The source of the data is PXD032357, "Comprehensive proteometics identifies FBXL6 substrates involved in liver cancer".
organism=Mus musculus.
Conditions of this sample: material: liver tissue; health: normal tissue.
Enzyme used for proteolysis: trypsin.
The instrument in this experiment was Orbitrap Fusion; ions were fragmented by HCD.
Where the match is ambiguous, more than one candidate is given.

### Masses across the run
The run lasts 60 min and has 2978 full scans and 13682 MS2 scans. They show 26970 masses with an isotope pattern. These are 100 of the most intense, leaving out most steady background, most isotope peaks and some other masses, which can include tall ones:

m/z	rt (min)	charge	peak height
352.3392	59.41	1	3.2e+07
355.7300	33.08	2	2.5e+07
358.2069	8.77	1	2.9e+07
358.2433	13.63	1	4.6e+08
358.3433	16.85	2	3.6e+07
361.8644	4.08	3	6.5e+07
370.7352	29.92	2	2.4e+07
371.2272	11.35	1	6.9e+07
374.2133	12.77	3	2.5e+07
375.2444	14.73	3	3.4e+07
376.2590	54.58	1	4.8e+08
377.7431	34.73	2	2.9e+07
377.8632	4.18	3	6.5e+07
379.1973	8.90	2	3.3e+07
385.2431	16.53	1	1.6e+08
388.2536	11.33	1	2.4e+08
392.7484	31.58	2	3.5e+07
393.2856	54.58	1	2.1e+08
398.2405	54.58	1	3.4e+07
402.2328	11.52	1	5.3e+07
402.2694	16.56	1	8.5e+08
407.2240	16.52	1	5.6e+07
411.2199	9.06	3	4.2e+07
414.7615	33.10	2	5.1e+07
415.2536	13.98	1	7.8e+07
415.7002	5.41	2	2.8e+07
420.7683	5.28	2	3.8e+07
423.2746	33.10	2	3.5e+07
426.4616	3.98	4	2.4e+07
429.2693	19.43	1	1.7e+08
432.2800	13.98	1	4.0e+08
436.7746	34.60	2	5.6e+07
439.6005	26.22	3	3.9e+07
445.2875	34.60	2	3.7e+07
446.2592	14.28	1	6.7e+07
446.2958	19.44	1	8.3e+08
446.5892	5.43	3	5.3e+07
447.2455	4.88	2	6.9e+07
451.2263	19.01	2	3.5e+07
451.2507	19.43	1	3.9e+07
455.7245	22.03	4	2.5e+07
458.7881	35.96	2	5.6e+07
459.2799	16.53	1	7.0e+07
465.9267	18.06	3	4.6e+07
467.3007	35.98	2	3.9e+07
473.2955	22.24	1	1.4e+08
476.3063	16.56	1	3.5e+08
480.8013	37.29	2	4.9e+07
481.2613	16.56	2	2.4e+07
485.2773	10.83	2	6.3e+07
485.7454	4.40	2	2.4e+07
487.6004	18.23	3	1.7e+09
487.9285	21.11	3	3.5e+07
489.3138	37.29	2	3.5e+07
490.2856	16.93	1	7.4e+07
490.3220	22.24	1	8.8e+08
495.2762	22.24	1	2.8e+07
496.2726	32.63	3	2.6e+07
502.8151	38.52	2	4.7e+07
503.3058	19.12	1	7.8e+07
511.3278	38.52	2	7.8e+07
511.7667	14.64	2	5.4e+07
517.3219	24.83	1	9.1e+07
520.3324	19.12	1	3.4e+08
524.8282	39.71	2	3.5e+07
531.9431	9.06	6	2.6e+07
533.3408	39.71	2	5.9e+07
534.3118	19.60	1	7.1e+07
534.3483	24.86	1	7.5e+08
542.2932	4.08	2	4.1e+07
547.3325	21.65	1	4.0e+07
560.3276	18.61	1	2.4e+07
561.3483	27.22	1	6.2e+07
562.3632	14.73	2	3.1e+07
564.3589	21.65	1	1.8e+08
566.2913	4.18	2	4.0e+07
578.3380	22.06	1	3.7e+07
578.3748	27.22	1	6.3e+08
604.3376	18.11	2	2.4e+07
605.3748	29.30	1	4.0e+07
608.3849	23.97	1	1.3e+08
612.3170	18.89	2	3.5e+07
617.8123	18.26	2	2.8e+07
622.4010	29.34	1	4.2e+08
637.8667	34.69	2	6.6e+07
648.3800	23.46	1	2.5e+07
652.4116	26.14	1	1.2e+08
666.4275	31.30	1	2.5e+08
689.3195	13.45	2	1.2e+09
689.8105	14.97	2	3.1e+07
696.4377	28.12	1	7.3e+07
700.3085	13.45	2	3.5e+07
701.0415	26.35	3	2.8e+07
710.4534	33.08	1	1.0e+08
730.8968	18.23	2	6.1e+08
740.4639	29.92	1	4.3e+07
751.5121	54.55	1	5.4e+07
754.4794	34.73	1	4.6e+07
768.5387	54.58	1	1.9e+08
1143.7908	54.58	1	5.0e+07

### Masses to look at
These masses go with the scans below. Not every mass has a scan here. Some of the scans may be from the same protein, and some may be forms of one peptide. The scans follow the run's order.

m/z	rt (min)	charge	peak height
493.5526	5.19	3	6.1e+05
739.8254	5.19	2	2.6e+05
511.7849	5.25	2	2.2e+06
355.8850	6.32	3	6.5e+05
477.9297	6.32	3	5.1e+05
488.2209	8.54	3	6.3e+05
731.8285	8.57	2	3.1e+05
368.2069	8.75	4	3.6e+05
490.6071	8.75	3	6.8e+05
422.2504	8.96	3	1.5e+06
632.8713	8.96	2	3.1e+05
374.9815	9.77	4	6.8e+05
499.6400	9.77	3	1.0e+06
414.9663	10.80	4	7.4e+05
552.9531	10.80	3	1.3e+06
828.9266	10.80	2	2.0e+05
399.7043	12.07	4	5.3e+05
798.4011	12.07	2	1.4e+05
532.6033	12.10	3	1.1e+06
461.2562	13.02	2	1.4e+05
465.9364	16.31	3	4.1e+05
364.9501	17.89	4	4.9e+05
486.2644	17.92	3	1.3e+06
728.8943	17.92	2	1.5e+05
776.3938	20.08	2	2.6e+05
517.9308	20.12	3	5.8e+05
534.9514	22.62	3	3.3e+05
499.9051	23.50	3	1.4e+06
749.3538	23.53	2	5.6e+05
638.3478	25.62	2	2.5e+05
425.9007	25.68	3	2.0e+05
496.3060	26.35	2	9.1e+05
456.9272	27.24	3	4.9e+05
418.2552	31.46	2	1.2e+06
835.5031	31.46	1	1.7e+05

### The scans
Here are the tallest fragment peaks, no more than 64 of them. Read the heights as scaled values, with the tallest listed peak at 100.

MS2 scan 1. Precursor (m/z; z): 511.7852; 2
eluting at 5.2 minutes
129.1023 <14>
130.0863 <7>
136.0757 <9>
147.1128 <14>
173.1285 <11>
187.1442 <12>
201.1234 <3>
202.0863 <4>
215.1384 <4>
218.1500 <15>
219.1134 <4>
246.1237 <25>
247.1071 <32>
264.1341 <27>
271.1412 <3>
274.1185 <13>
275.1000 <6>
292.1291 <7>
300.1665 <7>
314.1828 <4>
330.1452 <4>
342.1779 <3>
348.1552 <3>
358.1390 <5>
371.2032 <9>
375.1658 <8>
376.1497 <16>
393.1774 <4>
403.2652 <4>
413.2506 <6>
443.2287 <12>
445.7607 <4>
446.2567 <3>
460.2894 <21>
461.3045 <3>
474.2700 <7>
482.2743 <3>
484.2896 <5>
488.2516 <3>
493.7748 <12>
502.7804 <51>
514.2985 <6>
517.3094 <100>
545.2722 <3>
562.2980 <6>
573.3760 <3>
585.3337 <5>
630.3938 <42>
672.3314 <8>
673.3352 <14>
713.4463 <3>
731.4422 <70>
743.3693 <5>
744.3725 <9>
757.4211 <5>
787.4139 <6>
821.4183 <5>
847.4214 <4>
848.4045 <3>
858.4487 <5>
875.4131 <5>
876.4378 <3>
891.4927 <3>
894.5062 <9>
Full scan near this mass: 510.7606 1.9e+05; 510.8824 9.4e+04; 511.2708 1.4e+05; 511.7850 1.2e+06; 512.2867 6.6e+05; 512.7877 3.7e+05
Call: QYTLGK(+114.04)AK
Conf.: 0.99
Peak identities:
y1-H2O 129.1023
y1-NH3 130.0863
imm Y 136.0757
y1 147.1128
TL-CO internal 187.1442
y2-NH3 201.1234
TL internal 215.1384
y2 218.1500
a2 264.1341
b2-H2O 274.1185
b2-NH3 275.1000
b2 292.1291
GK(+114.04) internal 300.1665
K(+114.04)A internal 314.1828
GK(+114.04)A internal 371.2032
b3-H2O 375.1658
b3-NH3 376.1497
b3 393.1774
LGK(+114.04) internal 413.2506
y3 460.2894
LGK(+114.04)A internal 484.2896
b4-H2O 488.2516
precursor-H2O²⁺ 502.7804
TLGK(+114.04) internal 514.2985
y4 517.3094
b5-H2O 545.2722
y5 630.3938
y6 731.4422
b6-H2O 787.4139
b7-H2O 858.4487
y7 894.5062

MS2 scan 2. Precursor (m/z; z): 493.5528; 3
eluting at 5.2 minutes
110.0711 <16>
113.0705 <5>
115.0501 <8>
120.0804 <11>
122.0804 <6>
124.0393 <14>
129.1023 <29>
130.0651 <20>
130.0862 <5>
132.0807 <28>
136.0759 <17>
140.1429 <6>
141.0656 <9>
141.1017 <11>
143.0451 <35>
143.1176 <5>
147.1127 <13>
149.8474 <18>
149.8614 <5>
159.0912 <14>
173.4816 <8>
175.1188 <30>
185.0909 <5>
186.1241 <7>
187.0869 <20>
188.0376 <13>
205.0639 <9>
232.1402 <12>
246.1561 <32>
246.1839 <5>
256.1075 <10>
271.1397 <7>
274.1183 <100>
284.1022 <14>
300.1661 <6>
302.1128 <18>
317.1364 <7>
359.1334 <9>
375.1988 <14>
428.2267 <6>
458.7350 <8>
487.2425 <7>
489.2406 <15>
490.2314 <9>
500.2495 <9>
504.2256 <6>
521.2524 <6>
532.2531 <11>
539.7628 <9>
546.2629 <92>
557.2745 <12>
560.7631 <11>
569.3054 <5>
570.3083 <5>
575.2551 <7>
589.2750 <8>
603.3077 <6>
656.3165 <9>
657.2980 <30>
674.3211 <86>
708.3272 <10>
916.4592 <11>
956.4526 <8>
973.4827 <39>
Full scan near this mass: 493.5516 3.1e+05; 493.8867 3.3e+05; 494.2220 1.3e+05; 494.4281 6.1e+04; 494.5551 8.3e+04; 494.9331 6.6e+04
Call: DWGM(+15.99)GK(+114.04)QGNEAR
Conf.: 0.99
Peak identities:
imm W 159.0912
y1 175.1188
GM(+15.99) internal 205.0639
y2 246.1561
a2 274.1183
b2-H2O 284.1022
GK(+114.04) internal 300.1661
b2 302.1128
b3 359.1334
y3 375.1988
GK(+114.04)Q internal 428.2267
y7²⁺ 458.7350
y8²⁺ 487.2425
y4 489.2406
GM(+15.99)GK(+114.04) internal 504.2256
y5 546.2629
y10-CH4SO²⁺ 557.2745
y9²⁺ 560.7631
y10²⁺ 589.2750
y6-H2O 656.3165
y6-NH3 657.2980
y6 674.3211
y7 916.4592
y8-NH3 956.4526
y8 973.4827

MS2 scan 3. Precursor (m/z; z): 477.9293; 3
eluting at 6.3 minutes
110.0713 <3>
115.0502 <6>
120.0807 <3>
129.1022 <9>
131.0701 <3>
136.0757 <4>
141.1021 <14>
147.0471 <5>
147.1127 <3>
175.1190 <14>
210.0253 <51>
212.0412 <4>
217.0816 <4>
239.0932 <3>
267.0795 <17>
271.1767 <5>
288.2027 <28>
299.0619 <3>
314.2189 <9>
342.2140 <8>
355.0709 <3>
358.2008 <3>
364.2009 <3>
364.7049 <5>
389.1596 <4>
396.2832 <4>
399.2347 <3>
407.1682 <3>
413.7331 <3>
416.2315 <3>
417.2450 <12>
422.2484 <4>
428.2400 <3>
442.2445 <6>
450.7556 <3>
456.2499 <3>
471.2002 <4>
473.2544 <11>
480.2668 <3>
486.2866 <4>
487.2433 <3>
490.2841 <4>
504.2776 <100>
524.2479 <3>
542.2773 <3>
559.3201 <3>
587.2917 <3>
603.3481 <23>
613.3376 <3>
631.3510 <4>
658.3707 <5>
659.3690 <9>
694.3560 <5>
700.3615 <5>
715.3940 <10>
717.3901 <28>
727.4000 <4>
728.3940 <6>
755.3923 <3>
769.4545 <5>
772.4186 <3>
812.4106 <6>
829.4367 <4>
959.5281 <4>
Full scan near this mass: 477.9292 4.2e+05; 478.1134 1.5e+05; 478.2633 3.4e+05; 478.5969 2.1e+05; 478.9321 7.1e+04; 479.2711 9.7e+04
Call: K(+114.04)VMK(+114.04)NVSEIR
Conf.: 0.75
Peak identities:
y1 175.1190
SE internal 217.0816
y2-NH3 271.1767
y2 288.2027
a2 314.2189
b2 342.2140
b4²⁺ 358.2008
y3-H2O 399.2347
y3 417.2450
b3 473.2544
y7²⁺ 480.2668
y4 504.2776
y5 603.3481
y6-NH3 700.3615
b4 715.3940
y6 717.3901
b5-NH3 812.4106
b5 829.4367
y7 959.5281

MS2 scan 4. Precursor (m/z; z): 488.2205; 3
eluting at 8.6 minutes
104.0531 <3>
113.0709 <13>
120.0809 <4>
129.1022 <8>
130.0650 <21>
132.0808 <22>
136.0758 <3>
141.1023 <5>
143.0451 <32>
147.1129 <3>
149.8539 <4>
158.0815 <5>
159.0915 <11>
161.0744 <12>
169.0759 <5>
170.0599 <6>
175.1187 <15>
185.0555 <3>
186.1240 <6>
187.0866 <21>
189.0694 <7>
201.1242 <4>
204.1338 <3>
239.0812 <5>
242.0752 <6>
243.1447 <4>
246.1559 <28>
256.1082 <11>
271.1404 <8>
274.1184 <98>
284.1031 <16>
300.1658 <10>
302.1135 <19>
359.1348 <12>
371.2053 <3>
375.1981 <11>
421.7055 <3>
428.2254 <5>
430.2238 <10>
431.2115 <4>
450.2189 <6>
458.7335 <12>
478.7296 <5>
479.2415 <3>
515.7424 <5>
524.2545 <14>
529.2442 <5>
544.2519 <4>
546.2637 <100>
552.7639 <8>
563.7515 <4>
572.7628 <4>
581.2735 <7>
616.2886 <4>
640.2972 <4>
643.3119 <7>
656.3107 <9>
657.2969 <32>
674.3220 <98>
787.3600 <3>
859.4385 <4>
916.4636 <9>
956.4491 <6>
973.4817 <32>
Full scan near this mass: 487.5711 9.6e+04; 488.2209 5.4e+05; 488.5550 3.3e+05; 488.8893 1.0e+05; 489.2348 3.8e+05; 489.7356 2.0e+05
Against scan 2, this peptide measures about 16.00 Da lighter. Recurring here: that scan's y1, y2, y3, y5, y6, y7, y7²⁺ and y8. Moved by the same mass, divided by the ion's charge: that scan's y9²⁺ to 552.7639, y10²⁺ to 581.2735.
Call: DWGMGK(+114.04)QGNEAR
Conf.: 0.99
Peak identities:
imm M 104.0531
imm W 159.0915
GM-CO internal 161.0744
y1 175.1187
GM internal 189.0694
y2 246.1559
a2 274.1184
b2-H2O 284.1031
GK(+114.04) internal 300.1658
b2 302.1135
b3 359.1348
K(+114.04)Q internal 371.2053
y3 375.1981
GK(+114.04)Q internal 428.2254
y7-NH3²⁺ 450.2189
y7²⁺ 458.7335
y8-NH3²⁺ 478.7296
y9-NH3²⁺ 544.2519
y5 546.2637
y9²⁺ 552.7639
y10-NH3²⁺ 572.7628
y10²⁺ 581.2735
y6-H2O 656.3107
y6-NH3 657.2969
y6 674.3220
y7 916.4636
y8-NH3 956.4491
y8 973.4817

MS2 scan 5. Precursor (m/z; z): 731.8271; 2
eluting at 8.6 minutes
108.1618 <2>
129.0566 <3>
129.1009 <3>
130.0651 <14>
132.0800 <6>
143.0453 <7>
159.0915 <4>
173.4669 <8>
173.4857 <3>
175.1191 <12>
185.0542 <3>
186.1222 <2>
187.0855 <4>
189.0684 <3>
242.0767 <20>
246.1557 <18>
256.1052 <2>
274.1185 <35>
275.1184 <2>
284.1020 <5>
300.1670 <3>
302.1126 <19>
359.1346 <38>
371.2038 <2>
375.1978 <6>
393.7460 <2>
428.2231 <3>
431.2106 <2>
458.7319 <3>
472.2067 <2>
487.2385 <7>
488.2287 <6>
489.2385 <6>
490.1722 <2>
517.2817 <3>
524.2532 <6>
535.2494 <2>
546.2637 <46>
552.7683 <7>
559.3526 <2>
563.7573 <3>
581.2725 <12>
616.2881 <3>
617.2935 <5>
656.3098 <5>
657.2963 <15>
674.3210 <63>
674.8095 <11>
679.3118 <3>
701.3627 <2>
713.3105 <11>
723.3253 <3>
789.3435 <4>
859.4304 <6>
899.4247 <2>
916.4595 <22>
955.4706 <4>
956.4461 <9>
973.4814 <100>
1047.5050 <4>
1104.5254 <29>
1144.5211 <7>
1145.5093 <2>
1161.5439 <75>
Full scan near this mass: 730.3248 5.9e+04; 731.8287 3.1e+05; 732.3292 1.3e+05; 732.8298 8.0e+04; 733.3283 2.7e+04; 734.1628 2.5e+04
Same neutral mass as scan 4, at another charge and at about the same time. The peaks in common include that scan's y3, y5, y6, y7, y7²⁺, y8, y9²⁺ and y10²⁺.
Call: DWGMGK(+114.04)QGNEAR
Conf.: 0.99
Peak identities:
imm W 159.0915
y1 175.1191
GM internal 189.0684
y2 246.1557
a2 274.1185
b2-H2O 284.1020
GK(+114.04) internal 300.1670
b2 302.1126
b3 359.1346
K(+114.04)Q internal 371.2038
y3 375.1978
GK(+114.04)Q internal 428.2231
y7²⁺ 458.7319
y8²⁺ 487.2385
GMGK(+114.04) internal 488.2287
y4 489.2385
b4 490.1722
y5 546.2637
y9²⁺ 552.7683
y10²⁺ 581.2725
y6-H2O 656.3098
y6-NH3 657.2963
y6 674.3210
b6 789.3435
y7-NH3 899.4247
y7 916.4595
y8-H2O 955.4706
y8-NH3 956.4461
y8 973.4814
y9 1104.5254
y10-NH3 1144.5211
y10 1161.5439

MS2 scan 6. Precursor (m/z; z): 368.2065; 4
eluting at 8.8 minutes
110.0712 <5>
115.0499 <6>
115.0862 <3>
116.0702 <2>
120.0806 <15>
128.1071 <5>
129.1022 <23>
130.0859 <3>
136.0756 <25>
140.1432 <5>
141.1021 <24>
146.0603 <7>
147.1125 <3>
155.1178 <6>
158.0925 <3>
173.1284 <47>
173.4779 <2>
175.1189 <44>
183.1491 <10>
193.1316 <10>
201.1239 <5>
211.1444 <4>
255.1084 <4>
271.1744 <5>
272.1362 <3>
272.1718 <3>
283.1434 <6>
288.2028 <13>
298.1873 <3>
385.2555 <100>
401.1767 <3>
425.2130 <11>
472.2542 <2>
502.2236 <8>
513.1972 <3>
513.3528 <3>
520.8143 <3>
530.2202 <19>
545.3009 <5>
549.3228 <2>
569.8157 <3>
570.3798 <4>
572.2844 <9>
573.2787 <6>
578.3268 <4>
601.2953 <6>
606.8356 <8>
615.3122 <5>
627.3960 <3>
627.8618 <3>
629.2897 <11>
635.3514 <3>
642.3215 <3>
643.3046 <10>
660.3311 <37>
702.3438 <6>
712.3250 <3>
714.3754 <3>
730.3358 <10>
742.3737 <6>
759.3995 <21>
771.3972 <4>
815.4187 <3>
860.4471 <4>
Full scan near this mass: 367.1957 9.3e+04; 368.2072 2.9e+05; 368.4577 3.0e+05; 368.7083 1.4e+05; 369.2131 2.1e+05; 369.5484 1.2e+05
Call: TVDREELK(+114.04)PIR
Conf.: 0.99
Peak identities:
y1-NH3 158.0925
a2 173.1284
y1 175.1189
PI-CO internal 183.1491
y3²⁺ 193.1316
b2 201.1239
PI internal 211.1444
y2-NH3 271.1744
DR internal 272.1362
y2 288.2028
y3 385.2555
DRE internal 401.1767
b4 472.2542
DREE internal 530.2202
b5 601.2953
y4 627.3960
y9²⁺ 635.3514
a6 702.3438
b6-H2O 712.3250
b6 730.3358

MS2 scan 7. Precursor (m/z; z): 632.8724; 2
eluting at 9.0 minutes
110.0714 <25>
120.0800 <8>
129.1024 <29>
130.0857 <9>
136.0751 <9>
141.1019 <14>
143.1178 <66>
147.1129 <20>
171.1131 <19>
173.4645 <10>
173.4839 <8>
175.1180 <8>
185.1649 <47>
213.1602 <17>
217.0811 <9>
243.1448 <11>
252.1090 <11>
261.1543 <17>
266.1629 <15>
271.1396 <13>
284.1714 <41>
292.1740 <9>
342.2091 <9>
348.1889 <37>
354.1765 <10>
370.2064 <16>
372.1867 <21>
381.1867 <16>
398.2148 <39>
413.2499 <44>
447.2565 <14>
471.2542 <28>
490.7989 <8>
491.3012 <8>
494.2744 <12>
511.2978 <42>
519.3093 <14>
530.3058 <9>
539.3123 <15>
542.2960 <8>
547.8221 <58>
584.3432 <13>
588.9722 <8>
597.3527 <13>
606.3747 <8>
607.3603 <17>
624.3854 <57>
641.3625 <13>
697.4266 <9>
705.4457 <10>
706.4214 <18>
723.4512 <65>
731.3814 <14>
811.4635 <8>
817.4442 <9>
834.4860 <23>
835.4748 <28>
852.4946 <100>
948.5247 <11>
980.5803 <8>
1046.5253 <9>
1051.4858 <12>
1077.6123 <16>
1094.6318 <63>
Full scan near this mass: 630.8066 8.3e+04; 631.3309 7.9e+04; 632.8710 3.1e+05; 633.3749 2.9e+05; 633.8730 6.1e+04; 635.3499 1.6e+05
Call: AVK(+114.04)EVLLNHK
Conf.: 0.99
Peak identities:
imm H 110.0714
y1-H2O 129.1024
y1-NH3 130.0857
a2 143.1178
y1 147.1129
b2 171.1131
VL-CO internal 185.1649
VL internal 213.1602
NH internal 252.1090
y2-H2O 266.1629
y2 284.1714
K(+114.04)E-H2O internal 354.1765
K(+114.04)E internal 372.1867
y3-NH3 381.1867
y3 398.2148
b3 413.2499
VK(+114.04)E internal 471.2542
y4-NH3 494.2744
y4 511.2978
b4 542.2960
y8²⁺ 547.8221
K(+114.04)EVL internal 584.3432
y9²⁺ 597.3527
y5-NH3 607.3603
y5 624.3854
b5 641.3625
y6-NH3 706.4214
y6 723.4512
y7-H2O 834.4860
y7-NH3 835.4748
y7 852.4946
y8-NH3 1077.6123
y8 1094.6318

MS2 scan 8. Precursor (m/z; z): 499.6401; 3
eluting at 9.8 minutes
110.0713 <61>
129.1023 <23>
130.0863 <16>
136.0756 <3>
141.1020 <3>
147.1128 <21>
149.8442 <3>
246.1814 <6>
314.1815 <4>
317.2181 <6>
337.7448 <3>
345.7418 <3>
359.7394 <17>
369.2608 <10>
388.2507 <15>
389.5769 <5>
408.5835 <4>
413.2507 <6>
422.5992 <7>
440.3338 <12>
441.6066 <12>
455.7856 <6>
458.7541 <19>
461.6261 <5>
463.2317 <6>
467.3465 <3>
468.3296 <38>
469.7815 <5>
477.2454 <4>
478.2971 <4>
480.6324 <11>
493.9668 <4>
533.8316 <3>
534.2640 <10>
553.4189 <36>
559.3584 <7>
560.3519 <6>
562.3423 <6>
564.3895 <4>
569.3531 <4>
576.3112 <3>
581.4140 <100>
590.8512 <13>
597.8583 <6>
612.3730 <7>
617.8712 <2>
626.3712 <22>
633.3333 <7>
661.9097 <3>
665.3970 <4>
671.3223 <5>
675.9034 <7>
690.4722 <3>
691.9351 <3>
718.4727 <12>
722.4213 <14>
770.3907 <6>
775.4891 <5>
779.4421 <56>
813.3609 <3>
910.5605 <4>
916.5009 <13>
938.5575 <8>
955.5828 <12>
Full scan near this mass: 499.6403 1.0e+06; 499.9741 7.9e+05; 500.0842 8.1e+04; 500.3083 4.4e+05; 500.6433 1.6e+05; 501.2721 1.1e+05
Call: RIVVLHGYK(+114.04)AVK
Conf.: 0.99
Peak identities:
imm H 110.0713
y1-H2O 129.1023
y1-NH3 130.0863
imm Y 136.0756
y1 147.1128
y2 246.1814
K(+114.04)A internal 314.1815
y3 317.2181
b6²⁺ 359.7394
b3 369.2608
b7²⁺ 388.2507
K(+114.04)AV internal 413.2507
a4 440.3338
y7²⁺ 458.7541
GYK(+114.04) internal 463.2317
b4 468.3296
b8²⁺ 469.7815
YK(+114.04)A internal 477.2454
precursor-NH3³⁺ 493.9668
GYK(+114.04)A internal 534.2640
a5 553.4189
y4 559.3584
b5-NH3 564.3895
YK(+114.04)AV internal 576.3112
b5 581.4140
b9²⁺ 590.8512
b10²⁺ 626.3712
b11²⁺ 675.9034
b6 718.4727
y5 722.4213
b7 775.4891
y6 779.4421
a8 910.5605
y7 916.5009
b8 938.5575

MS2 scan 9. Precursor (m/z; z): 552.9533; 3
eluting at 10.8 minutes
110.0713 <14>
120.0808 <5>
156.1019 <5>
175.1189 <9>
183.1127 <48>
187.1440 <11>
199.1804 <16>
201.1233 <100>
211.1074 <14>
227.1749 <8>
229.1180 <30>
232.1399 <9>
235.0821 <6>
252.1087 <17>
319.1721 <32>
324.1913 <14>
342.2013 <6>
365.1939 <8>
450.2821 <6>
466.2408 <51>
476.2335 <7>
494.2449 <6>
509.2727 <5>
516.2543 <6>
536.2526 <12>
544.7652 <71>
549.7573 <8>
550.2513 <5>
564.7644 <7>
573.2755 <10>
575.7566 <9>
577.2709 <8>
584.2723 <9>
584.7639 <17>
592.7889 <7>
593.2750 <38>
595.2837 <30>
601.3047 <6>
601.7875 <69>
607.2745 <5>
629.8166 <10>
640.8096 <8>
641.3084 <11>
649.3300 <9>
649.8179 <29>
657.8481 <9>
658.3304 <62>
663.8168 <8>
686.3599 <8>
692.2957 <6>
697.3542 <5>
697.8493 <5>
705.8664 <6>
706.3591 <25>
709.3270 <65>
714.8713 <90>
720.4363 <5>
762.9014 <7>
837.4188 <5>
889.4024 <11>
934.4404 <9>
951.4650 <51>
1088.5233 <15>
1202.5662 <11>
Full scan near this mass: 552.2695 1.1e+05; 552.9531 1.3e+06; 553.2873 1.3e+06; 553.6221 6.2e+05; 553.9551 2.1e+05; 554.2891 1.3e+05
Call: EVLLNHK(+114.04)NEFSGR
Conf.: 0.99
Peak identities:
imm H 110.0713
imm F 120.0808
y1 175.1189
LL-CO internal 199.1804
a2 201.1233
b2-H2O 211.1074
LL internal 227.1749
b2 229.1180
y2 232.1399
NH internal 252.1087
y3 319.1721
b3-H2O 324.1913
b3 342.2013
LNH internal 365.1939
y4 466.2408
y7²⁺ 476.2335
NHK(+114.04) internal 494.2449
y8-NH3²⁺ 536.2526
y8²⁺ 544.7652
y5-H2O 577.2709
y9-NH3²⁺ 593.2750
y5 595.2837
y9²⁺ 601.7875
y10-H2O²⁺ 649.3300
y10-NH3²⁺ 649.8179
y10²⁺ 658.3304
y6-NH3 692.2957
y11-H2O²⁺ 705.8664
y11-NH3²⁺ 706.3591
y6 709.3270
y11²⁺ 714.8713
y7-NH3 934.4404
y7 951.4650
y8 1088.5233
y9 1202.5662

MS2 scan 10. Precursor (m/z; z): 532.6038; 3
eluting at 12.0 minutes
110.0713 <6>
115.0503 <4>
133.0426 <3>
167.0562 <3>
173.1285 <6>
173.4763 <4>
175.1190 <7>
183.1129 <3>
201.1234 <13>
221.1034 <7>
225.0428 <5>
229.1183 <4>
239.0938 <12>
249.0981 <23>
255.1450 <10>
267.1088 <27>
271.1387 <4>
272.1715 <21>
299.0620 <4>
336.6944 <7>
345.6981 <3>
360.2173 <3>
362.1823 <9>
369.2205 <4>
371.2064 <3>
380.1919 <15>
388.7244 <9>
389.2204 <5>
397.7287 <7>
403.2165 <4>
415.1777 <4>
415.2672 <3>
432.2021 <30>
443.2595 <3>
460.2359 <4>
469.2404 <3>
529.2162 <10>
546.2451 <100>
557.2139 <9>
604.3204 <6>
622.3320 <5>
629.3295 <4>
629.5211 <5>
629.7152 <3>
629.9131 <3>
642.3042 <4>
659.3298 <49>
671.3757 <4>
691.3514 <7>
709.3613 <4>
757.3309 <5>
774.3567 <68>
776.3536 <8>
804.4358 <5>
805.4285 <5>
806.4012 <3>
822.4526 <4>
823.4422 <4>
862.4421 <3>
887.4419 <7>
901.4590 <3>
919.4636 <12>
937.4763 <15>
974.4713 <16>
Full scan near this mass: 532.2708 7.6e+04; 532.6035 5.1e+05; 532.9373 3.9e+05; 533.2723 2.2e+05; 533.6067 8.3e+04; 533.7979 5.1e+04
Call: EHLK(+114.04)SLDINC(+57.02)PR
Conf.: 0.99
Peak identities:
imm H 110.0713
imm C(cam) 133.0426
SL-CO internal 173.1285
y1 175.1190
SL-H2O internal 183.1129
SL internal 201.1234
LD internal 229.1183
b2-H2O 249.0981
y2-NH3 255.1450
b2 267.1088
y2 272.1715
b3-H2O 362.1823
b3 380.1919
b6-NH3²⁺ 403.2165
y3-NH3 415.1777
y3 432.2021
LK(+114.04)S internal 443.2595
b7-H2O²⁺ 460.2359
b7²⁺ 469.2404
y4-NH3 529.2162
y4 546.2451
b4-H2O 604.3204
b4 622.3320
y5-NH3 642.3042
y5 659.3298
b5-H2O 691.3514
b5 709.3613
y6-NH3 757.3309
y6 774.3567
b6-H2O 804.4358
b6 822.4526
y7 887.4419
b7-H2O 919.4636
b7 937.4763
y8 974.4713

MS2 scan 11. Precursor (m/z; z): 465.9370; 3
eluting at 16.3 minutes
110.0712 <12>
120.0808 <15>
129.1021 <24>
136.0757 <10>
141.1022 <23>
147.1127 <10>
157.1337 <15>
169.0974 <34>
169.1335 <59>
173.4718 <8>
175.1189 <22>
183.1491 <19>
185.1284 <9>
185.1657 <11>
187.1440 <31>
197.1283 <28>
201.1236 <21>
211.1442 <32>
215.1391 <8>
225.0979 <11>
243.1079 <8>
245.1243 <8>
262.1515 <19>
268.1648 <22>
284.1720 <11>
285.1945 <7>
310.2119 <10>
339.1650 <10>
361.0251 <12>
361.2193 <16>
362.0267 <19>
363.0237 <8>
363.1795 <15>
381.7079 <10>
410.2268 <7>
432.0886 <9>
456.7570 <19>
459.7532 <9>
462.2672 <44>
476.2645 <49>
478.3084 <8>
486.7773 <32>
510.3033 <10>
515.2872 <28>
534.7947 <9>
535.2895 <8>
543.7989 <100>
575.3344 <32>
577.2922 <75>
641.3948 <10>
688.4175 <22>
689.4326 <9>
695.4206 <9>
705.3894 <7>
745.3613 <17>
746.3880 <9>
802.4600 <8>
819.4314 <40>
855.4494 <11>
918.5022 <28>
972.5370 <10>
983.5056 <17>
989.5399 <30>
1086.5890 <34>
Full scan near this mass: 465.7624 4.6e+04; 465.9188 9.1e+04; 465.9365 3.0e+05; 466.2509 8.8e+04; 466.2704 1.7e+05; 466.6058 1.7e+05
Call: LPVPAVK(+114.04)DTVSR
Conf.: 0.99
Peak identities:
PA-CO internal 141.1022
PA internal 169.0974
PV-CO internal 169.1335
y1 175.1189
a2 183.1491
PV internal 197.1283
TV internal 201.1236
b2 211.1442
y2-NH3 245.1243
y2 262.1515
VPA internal 268.1648
b3 310.2119
y3 361.2193
y7²⁺ 459.7532
y4 462.2672
PAVK(+114.04) internal 510.3033
y9-H2O²⁺ 534.7947
y9-NH3²⁺ 535.2895
y9²⁺ 543.7989
y5 577.2922
y6 819.4314
y7 918.5022
y8 989.5399
y9 1086.5890

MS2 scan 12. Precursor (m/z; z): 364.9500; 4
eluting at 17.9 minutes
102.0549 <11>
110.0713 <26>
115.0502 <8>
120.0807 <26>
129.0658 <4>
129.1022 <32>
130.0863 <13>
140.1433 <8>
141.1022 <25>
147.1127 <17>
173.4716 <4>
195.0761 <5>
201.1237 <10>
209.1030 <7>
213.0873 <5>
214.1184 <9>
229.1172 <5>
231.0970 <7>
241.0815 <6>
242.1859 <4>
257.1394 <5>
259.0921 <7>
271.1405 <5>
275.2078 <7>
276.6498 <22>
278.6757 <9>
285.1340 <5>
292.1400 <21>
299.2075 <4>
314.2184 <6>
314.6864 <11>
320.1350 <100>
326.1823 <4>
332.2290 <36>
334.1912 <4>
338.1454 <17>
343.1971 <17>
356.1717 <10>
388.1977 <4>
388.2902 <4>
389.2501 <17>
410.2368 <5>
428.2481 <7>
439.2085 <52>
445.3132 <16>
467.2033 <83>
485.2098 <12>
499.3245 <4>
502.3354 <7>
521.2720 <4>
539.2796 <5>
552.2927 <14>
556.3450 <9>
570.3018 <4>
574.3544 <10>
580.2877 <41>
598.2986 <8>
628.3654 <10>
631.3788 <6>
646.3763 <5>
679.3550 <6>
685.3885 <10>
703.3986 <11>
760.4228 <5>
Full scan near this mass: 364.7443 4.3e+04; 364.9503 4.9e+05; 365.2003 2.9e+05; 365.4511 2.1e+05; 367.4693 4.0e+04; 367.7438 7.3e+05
Call: EAHFLVEELK(+114.04)K
Conf.: 0.99
Peak identities:
a1 102.0549
imm H 110.0713
imm F 120.0807
y1-H2O 129.1022
y1-NH3 130.0863
y1 147.1127
VE-CO internal 201.1237
AH internal 209.1030
VE internal 229.1172
EE-CO internal 231.0970
EE-H2O internal 241.0815
HF-CO internal 257.1394
EE internal 259.0921
HF internal 285.1340
b3-H2O 320.1350
b3 338.1454
AHF internal 356.1717
y2 389.2501
b4-H2O 467.2033
b4 485.2098
y3 502.3354
a5 570.3018
b5-H2O 580.2877
b5 598.2986
y4 631.3788
b6-H2O 679.3550
y5 760.4228

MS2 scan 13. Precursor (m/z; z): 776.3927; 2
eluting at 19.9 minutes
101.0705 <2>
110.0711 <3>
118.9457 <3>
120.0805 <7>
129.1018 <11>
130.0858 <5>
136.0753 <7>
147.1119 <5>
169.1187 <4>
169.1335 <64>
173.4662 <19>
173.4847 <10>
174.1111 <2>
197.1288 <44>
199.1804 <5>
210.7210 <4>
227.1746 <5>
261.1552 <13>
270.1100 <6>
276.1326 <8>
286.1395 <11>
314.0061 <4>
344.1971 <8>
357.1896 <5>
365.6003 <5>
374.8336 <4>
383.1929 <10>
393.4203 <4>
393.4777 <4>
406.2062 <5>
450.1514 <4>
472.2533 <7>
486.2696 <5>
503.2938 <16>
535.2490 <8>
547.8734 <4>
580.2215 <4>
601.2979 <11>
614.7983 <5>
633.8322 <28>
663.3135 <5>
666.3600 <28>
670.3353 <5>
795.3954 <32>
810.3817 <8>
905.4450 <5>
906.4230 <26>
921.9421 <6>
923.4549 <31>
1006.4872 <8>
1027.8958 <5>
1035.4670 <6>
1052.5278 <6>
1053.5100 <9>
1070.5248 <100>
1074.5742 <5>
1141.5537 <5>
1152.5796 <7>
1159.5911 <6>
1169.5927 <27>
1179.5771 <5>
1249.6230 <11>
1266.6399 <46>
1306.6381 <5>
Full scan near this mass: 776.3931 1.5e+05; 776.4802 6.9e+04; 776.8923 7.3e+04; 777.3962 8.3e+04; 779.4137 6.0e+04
Call: GDIPVFQEYK(+114.04)NK
Conf.: 0.99
Peak identities:
imm Q 101.0705
imm F 120.0805
y1-H2O 129.1018
y1-NH3 130.0858
imm Y 136.0753
y1 147.1119
PV-CO internal 169.1335
PV internal 197.1288
y2 261.1552
FQ internal 276.1326
b3 286.1395
PVF internal 344.1971
K(+114.04)N internal 357.1896
b4 383.1929
YK(+114.04) internal 406.2062
PVFQ internal 472.2533
y3-NH3 486.2696
y3 503.2938
EYK(+114.04) internal 535.2490
PVFQE internal 601.2979
y9²⁺ 633.8322
y4 666.3600
y5 795.3954
y6-H2O 905.4450
y6-NH3 906.4230
y6 923.4549
y7-H2O 1052.5278
y7-NH3 1053.5100
y7 1070.5248
y8-NH3 1152.5796
y8 1169.5927
y9-NH3 1249.6230
y9 1266.6399

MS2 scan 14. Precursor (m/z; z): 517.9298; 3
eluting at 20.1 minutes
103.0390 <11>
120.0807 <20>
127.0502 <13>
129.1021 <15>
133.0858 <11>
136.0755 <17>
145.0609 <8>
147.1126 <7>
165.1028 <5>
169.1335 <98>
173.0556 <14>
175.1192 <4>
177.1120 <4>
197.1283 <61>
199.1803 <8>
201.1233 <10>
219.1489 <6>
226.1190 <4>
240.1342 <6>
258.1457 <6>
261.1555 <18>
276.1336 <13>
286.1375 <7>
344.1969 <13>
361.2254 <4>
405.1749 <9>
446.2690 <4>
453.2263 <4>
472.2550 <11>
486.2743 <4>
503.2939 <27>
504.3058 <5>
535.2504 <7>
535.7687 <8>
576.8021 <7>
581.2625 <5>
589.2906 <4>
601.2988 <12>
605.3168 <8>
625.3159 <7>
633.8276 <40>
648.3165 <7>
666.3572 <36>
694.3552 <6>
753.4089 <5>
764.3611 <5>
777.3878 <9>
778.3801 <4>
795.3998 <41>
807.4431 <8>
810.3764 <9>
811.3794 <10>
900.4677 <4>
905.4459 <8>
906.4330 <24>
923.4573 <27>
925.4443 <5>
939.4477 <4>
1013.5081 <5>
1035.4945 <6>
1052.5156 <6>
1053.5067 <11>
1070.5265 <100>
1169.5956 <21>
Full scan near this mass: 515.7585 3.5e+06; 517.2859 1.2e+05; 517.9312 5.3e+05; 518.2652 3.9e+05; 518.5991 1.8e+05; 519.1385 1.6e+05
The same neutral mass as scan 13, at another charge and at about the same time. Recurring here: scan 13's y2, y3, y4, y5, y6, y7, y8 and y9²⁺.
Call: GDIPVFQEYK(+114.04)NK
Conf.: 0.99
Peak identities:
imm F 120.0807
y1-H2O 129.1021
imm Y 136.0755
a2 145.0609
y1 147.1126
PV-CO internal 169.1335
b2 173.0556
PV internal 197.1283
a3 258.1457
y2 261.1555
FQ internal 276.1336
b3 286.1375
PVF internal 344.1969
FQE internal 405.1749
y6-H2O²⁺ 453.2263
PVFQ internal 472.2550
y3 503.2939
EYK(+114.04) internal 535.2504
y7²⁺ 535.7687
PVFQE internal 601.2988
y9-NH3²⁺ 625.3159
y9²⁺ 633.8276
y4 666.3572
PVFQEY internal 764.3611
y5-H2O 777.3878
y5-NH3 778.3801
y5 795.3998
y6-H2O 905.4459
y6-NH3 906.4330
y6 923.4573
y7-H2O 1052.5156
y7-NH3 1053.5067
y7 1070.5265
y8 1169.5956

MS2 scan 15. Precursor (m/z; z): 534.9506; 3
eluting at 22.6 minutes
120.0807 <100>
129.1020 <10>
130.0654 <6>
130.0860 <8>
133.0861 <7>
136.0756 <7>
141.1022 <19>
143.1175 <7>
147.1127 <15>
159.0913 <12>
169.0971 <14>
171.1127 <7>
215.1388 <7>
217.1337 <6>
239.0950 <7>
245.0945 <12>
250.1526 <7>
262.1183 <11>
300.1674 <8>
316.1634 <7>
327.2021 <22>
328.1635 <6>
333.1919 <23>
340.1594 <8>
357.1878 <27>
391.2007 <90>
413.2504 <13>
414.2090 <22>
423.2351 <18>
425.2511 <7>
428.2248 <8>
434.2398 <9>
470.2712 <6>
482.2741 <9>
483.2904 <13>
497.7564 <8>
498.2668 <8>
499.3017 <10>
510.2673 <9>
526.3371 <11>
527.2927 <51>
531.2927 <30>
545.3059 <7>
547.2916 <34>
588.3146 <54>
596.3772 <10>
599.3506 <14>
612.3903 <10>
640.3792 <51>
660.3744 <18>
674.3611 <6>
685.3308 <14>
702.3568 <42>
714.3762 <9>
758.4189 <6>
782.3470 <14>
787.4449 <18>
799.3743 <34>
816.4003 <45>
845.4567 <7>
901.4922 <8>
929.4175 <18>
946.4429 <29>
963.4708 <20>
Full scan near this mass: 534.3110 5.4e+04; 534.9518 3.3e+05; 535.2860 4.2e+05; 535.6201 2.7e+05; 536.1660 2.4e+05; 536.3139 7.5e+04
Call: NK(+114.04)GIIFNNGPTWK
Conf.: 0.99
Peak identities:
imm F 120.0807
y1-H2O 129.1020
y1-NH3 130.0860
GI-CO internal 143.1175
y1 147.1127
imm W 159.0913
GI internal 171.1127
FN internal 262.1183
K(+114.04)G internal 300.1674
y2-NH3 316.1634
y2 333.1919
b2-NH3 340.1594
b2 357.1878
K(+114.04)GI internal 413.2504
b3 414.2090
y3 434.2398
a4 499.3017
b4-NH3 510.2673
K(+114.04)GII internal 526.3371
b4 527.2927
y4 531.2927
y5 588.3146
b5 640.3792
y6-NH3 685.3308
y6 702.3568
b6 787.4449
y7-NH3 799.3743
y7 816.4003
b7 901.4922
y8-NH3 946.4429
y8 963.4708

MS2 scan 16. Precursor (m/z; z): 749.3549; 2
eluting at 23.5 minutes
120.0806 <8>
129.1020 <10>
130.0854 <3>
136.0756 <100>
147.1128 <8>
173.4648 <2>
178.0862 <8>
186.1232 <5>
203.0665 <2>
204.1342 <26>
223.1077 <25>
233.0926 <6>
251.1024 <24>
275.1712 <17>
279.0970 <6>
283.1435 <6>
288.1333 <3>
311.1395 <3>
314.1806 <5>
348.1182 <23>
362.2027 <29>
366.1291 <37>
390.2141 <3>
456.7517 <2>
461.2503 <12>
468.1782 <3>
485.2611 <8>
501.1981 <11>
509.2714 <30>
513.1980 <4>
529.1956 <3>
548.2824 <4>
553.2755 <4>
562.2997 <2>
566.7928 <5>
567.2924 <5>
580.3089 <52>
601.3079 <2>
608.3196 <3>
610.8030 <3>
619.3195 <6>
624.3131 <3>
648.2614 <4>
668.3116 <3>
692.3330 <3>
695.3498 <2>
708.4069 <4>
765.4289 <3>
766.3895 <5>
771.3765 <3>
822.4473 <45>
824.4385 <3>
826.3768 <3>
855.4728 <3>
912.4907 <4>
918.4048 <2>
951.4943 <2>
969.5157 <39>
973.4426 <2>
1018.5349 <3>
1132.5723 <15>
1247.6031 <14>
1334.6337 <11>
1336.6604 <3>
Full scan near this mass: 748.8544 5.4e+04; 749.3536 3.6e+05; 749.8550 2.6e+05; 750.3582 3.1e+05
Call: YSDYFK(+114.04)AFSAGK
Conf.: 0.99
Peak identities:
imm F 120.0806
y1-H2O 129.1020
y1-NH3 130.0854
imm Y 136.0756
y1 147.1128
y2-H2O 186.1232
SD internal 203.0665
y2 204.1342
a2 223.1077
b2-H2O 233.0926
b2 251.1024
y3 275.1712
DY internal 279.0970
YF-CO internal 283.1435
YF internal 311.1395
K(+114.04)A internal 314.1806
b3-H2O 348.1182
y4 362.2027
b3 366.1291
FK(+114.04) internal 390.2141
FK(+114.04)A internal 461.2503
y8²⁺ 485.2611
a4 501.1981
y5 509.2714
SDYF internal 513.1980
b4 529.1956
K(+114.04)AFS internal 548.2824
YFK(+114.04) internal 553.2755
y6-H2O 562.2997
y9²⁺ 566.7928
y9²⁺ M+1 567.2924
y6 580.3089
FK(+114.04)AF internal 608.3196
YFK(+114.04)A internal 624.3131
y7 822.4473
b6 918.4048
y8 969.5157
y9 1132.5723
y10 1247.6031
y11 1334.6337

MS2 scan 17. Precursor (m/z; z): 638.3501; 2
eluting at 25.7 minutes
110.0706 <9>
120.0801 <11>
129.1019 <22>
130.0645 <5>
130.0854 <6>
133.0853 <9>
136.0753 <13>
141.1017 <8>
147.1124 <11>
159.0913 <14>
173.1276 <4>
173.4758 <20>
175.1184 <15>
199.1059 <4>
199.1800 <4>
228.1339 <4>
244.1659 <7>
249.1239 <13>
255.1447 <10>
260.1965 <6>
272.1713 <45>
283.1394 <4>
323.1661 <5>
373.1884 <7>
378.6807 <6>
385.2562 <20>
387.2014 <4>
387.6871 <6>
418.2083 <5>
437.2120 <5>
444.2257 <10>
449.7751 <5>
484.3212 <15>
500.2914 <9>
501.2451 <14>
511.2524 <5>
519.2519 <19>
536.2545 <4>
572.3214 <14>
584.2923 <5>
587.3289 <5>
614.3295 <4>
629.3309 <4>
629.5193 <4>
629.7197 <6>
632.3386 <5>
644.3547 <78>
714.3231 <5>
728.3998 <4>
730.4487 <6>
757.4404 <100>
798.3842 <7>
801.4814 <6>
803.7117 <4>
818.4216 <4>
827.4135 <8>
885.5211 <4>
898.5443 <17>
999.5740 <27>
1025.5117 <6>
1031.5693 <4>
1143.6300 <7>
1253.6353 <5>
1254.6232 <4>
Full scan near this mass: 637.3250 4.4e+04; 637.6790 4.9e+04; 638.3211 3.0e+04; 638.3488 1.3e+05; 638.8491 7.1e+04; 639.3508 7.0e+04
Call: EFK(+114.04)LC(+57.02)VIPR
Conf.: 0.99
Peak identities:
imm F 120.0801
y1 175.1184
a2 249.1239
y2-NH3 255.1447
y2 272.1713
LC(+57.02)V internal 373.1884
y3 385.2562
b5-H2O²⁺ 387.6871
b6-H2O²⁺ 437.2120
y4 484.3212
y7²⁺ 500.2914
b3-H2O 501.2451
b3 519.2519
b4-H2O 614.3295
b4 632.3386
y5 644.3547
y6 757.4404
y7 999.5740

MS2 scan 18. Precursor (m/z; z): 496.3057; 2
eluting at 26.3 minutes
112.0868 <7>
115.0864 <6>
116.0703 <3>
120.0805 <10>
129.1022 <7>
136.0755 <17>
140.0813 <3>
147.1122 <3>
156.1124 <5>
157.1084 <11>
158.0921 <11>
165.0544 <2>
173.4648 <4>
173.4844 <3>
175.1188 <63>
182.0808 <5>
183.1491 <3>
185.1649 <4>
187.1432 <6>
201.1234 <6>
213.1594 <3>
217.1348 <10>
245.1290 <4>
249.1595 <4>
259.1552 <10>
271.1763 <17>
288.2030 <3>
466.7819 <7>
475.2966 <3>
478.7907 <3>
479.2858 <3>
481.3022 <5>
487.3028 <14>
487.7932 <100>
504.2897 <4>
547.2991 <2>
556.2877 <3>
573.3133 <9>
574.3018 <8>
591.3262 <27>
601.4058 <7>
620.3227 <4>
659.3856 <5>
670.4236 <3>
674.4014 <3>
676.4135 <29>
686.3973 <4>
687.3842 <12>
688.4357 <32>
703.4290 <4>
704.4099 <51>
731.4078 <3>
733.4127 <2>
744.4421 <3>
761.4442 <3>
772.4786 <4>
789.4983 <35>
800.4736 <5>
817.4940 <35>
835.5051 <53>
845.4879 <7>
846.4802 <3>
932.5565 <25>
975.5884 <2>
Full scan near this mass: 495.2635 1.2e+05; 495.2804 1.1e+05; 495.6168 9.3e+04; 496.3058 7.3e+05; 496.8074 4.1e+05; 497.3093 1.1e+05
Call: RFSLSILR
Conf.: 0.99
Peak identities:
imm R-NH3 112.0868
imm F 120.0805
y1-H2O 157.1084
y1-NH3 158.0921
y1 175.1188
SL internal 201.1234
y2-NH3 271.1763
y2 288.2030
precursor-H2O²⁺ 487.3028
precursor-NH3²⁺ 487.7932
b4 504.2897
b5-H2O 573.3133
b5-NH3 574.3018
b5 591.3262
y5 601.4058
y6-H2O 670.4236
a6 676.4135
b6-H2O 686.3973
b6-NH3 687.3842
y6 688.4357
b6 704.4099
a7 789.4983
b7-NH3 800.4736
b7 817.4940
y7 835.5051

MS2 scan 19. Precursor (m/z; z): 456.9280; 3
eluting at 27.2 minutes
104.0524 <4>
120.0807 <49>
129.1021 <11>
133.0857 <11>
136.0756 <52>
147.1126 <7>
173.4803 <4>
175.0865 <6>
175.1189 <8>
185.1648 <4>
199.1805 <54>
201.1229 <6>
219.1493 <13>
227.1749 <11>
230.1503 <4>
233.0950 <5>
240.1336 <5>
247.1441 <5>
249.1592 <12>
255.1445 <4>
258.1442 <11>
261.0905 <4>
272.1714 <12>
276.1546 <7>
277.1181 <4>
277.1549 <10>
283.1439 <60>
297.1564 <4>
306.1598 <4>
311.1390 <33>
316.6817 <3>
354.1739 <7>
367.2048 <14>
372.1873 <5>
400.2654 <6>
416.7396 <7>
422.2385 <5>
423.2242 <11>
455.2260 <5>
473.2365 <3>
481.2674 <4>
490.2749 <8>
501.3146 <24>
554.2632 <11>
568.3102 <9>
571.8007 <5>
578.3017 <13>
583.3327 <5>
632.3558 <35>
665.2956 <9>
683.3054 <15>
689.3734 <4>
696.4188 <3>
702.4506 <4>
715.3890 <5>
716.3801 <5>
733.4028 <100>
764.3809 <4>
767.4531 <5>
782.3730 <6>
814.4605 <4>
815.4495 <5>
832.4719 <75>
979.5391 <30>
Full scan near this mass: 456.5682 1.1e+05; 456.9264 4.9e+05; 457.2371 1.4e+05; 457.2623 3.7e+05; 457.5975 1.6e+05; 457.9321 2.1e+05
Call: IIYFVTMTKPR
Conf.: 0.99
Peak identities:
imm M 104.0524
imm F 120.0807
imm Y 136.0756
y1 175.1189
a2 199.1805
VT internal 201.1229
FV-CO internal 219.1493
b2 227.1749
TK internal 230.1503
TM internal 233.0950
FV internal 247.1441
IY-CO internal 249.1592
y2-NH3 255.1445
y2 272.1714
IY internal 277.1549
YF-CO internal 283.1439
YF internal 311.1390
y5²⁺ 316.6817
y6²⁺ 367.2048
y3 400.2654
y7²⁺ 416.7396
y8-H2O²⁺ 481.2674
y8²⁺ 490.2749
y4 501.3146
y9²⁺ 571.8007
y5 632.3558
y6-H2O 715.3890
y6-NH3 716.3801
y6 733.4028
y7-H2O 814.4605
y7-NH3 815.4495
y7 832.4719
y8 979.5391

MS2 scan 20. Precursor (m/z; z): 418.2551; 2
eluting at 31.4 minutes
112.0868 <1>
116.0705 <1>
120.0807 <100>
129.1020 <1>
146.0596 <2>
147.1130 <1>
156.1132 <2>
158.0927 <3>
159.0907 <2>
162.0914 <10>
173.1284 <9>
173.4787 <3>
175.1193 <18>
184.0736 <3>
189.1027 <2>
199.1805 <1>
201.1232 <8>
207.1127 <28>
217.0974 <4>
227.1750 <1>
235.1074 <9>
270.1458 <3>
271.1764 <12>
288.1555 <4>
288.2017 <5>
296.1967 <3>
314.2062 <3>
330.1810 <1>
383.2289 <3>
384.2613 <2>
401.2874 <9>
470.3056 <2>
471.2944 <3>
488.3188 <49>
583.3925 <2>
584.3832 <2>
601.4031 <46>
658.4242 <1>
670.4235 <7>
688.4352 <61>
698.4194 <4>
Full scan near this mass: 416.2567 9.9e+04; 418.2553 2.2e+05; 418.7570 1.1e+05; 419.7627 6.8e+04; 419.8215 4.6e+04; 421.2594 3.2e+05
Against scan 18, this peptide measures about 156.10 Da lighter. The peaks in common include that scan's y1, y2, y5 and y6.
Call: FSLSILR
Conf.: 0.99
Peak identities:
imm R-NH3 112.0868
imm F 120.0807
y1-NH3 158.0927
SL-CO internal 173.1284
y1 175.1193
IL-CO internal 199.1805
SL internal 201.1232
a2 207.1127
b2-H2O 217.0974
IL internal 227.1750
b2 235.1074
SLS-H2O internal 270.1458
y2-NH3 271.1764
SLS internal 288.1555
y2 288.2017
LSI-H2O internal 296.1967
LSI internal 314.2062
b3-H2O 330.1810
y3-NH3 384.2613
y3 401.2874
y4-H2O 470.3056
y4-NH3 471.2944
y4 488.3188
y5-H2O 583.3925
y5 601.4031
y6-H2O 670.4235
y6 688.4352

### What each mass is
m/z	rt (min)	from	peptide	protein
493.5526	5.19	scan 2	DWGM(+15.99)GK(+114.04)QGNEAR	Cyp2e1
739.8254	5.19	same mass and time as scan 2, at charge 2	DWGM(+15.99)GK(+114.04)QGNEAR	Cyp2e1
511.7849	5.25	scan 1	QYTLGK(+114.04)AK	Cyp2e1
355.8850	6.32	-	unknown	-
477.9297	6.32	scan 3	K(+114.04)VMK(+114.04)NVSEIR (uncertain)	Cyp2e1, if the peptide is right
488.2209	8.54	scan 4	DWGMGK(+114.04)QGNEAR	Cyp2e1
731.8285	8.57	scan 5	DWGMGK(+114.04)QGNEAR	Cyp2e1
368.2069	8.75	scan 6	TVDREELK(+114.04)PIR	Cpt1a
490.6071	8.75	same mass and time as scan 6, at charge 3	TVDREELK(+114.04)PIR	Cpt1a
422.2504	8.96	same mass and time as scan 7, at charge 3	AVK(+114.04)EVLLNHK	Cyp2e1
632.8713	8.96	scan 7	AVK(+114.04)EVLLNHK	Cyp2e1
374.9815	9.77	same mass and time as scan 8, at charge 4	RIVVLHGYK(+114.04)AVK	Cyp2e1
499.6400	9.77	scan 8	RIVVLHGYK(+114.04)AVK	Cyp2e1
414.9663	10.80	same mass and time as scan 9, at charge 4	EVLLNHK(+114.04)NEFSGR	Cyp2e1
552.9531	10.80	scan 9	EVLLNHK(+114.04)NEFSGR	Cyp2e1
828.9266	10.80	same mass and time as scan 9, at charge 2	EVLLNHK(+114.04)NEFSGR	Cyp2e1
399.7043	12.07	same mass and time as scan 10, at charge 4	EHLK(+114.04)SLDINC(+57.02)PR	Cyp2e1
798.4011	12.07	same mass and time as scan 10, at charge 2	EHLK(+114.04)SLDINC(+57.02)PR	Cyp2e1
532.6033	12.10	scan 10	EHLK(+114.04)SLDINC(+57.02)PR	Cyp2e1
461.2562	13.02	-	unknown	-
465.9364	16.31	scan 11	LPVPAVK(+114.04)DTVSR	Cpt1a
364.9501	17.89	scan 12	EAHFLVEELK(+114.04)K	Cyp2e1
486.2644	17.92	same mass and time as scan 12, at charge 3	EAHFLVEELK(+114.04)K	Cyp2e1
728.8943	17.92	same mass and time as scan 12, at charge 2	EAHFLVEELK(+114.04)K	Cyp2e1
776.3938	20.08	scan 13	GDIPVFQEYK(+114.04)NK	Cyp2e1
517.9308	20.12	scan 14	GDIPVFQEYK(+114.04)NK	Cyp2e1
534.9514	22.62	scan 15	NK(+114.04)GIIFNNGPTWK	Cyp2e1
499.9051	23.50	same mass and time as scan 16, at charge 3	YSDYFK(+114.04)AFSAGK	Cyp2e1
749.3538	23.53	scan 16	YSDYFK(+114.04)AFSAGK	Cyp2e1
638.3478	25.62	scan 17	EFK(+114.04)LC(+57.02)VIPR	Cyp2e1
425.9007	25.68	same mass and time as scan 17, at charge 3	EFK(+114.04)LC(+57.02)VIPR	Cyp2e1
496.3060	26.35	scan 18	RFSLSILR	Cyp2e1
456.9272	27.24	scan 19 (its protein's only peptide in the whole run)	IIYFVTMTKPR	Mtnd5 (rests on one peptide)
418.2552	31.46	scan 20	FSLSILR	Cyp2e1
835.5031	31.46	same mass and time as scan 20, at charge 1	FSLSILR	Cyp2e1

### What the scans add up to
- Scans 1, 2, 4, 5, 7, 8, 9, 10, 12, 13, 14, 15, 16, 17, 18 and 20: 13 peptides of Cytochrome P450 2E1 (Cyp2e1, Q05421). These scans cover residues 76-123, 127-146, 150-160, 244-263, 423-434 and 484-492 of its 493 residues. Scan 3 may belong here too.
- Scans 6 and 11: 2 peptides of Carnitine O-palmitoyltransferase 1, liver isoform (Cpt1a, P97742). These scans cover residues 174-185 and 285-295 of its 773 residues.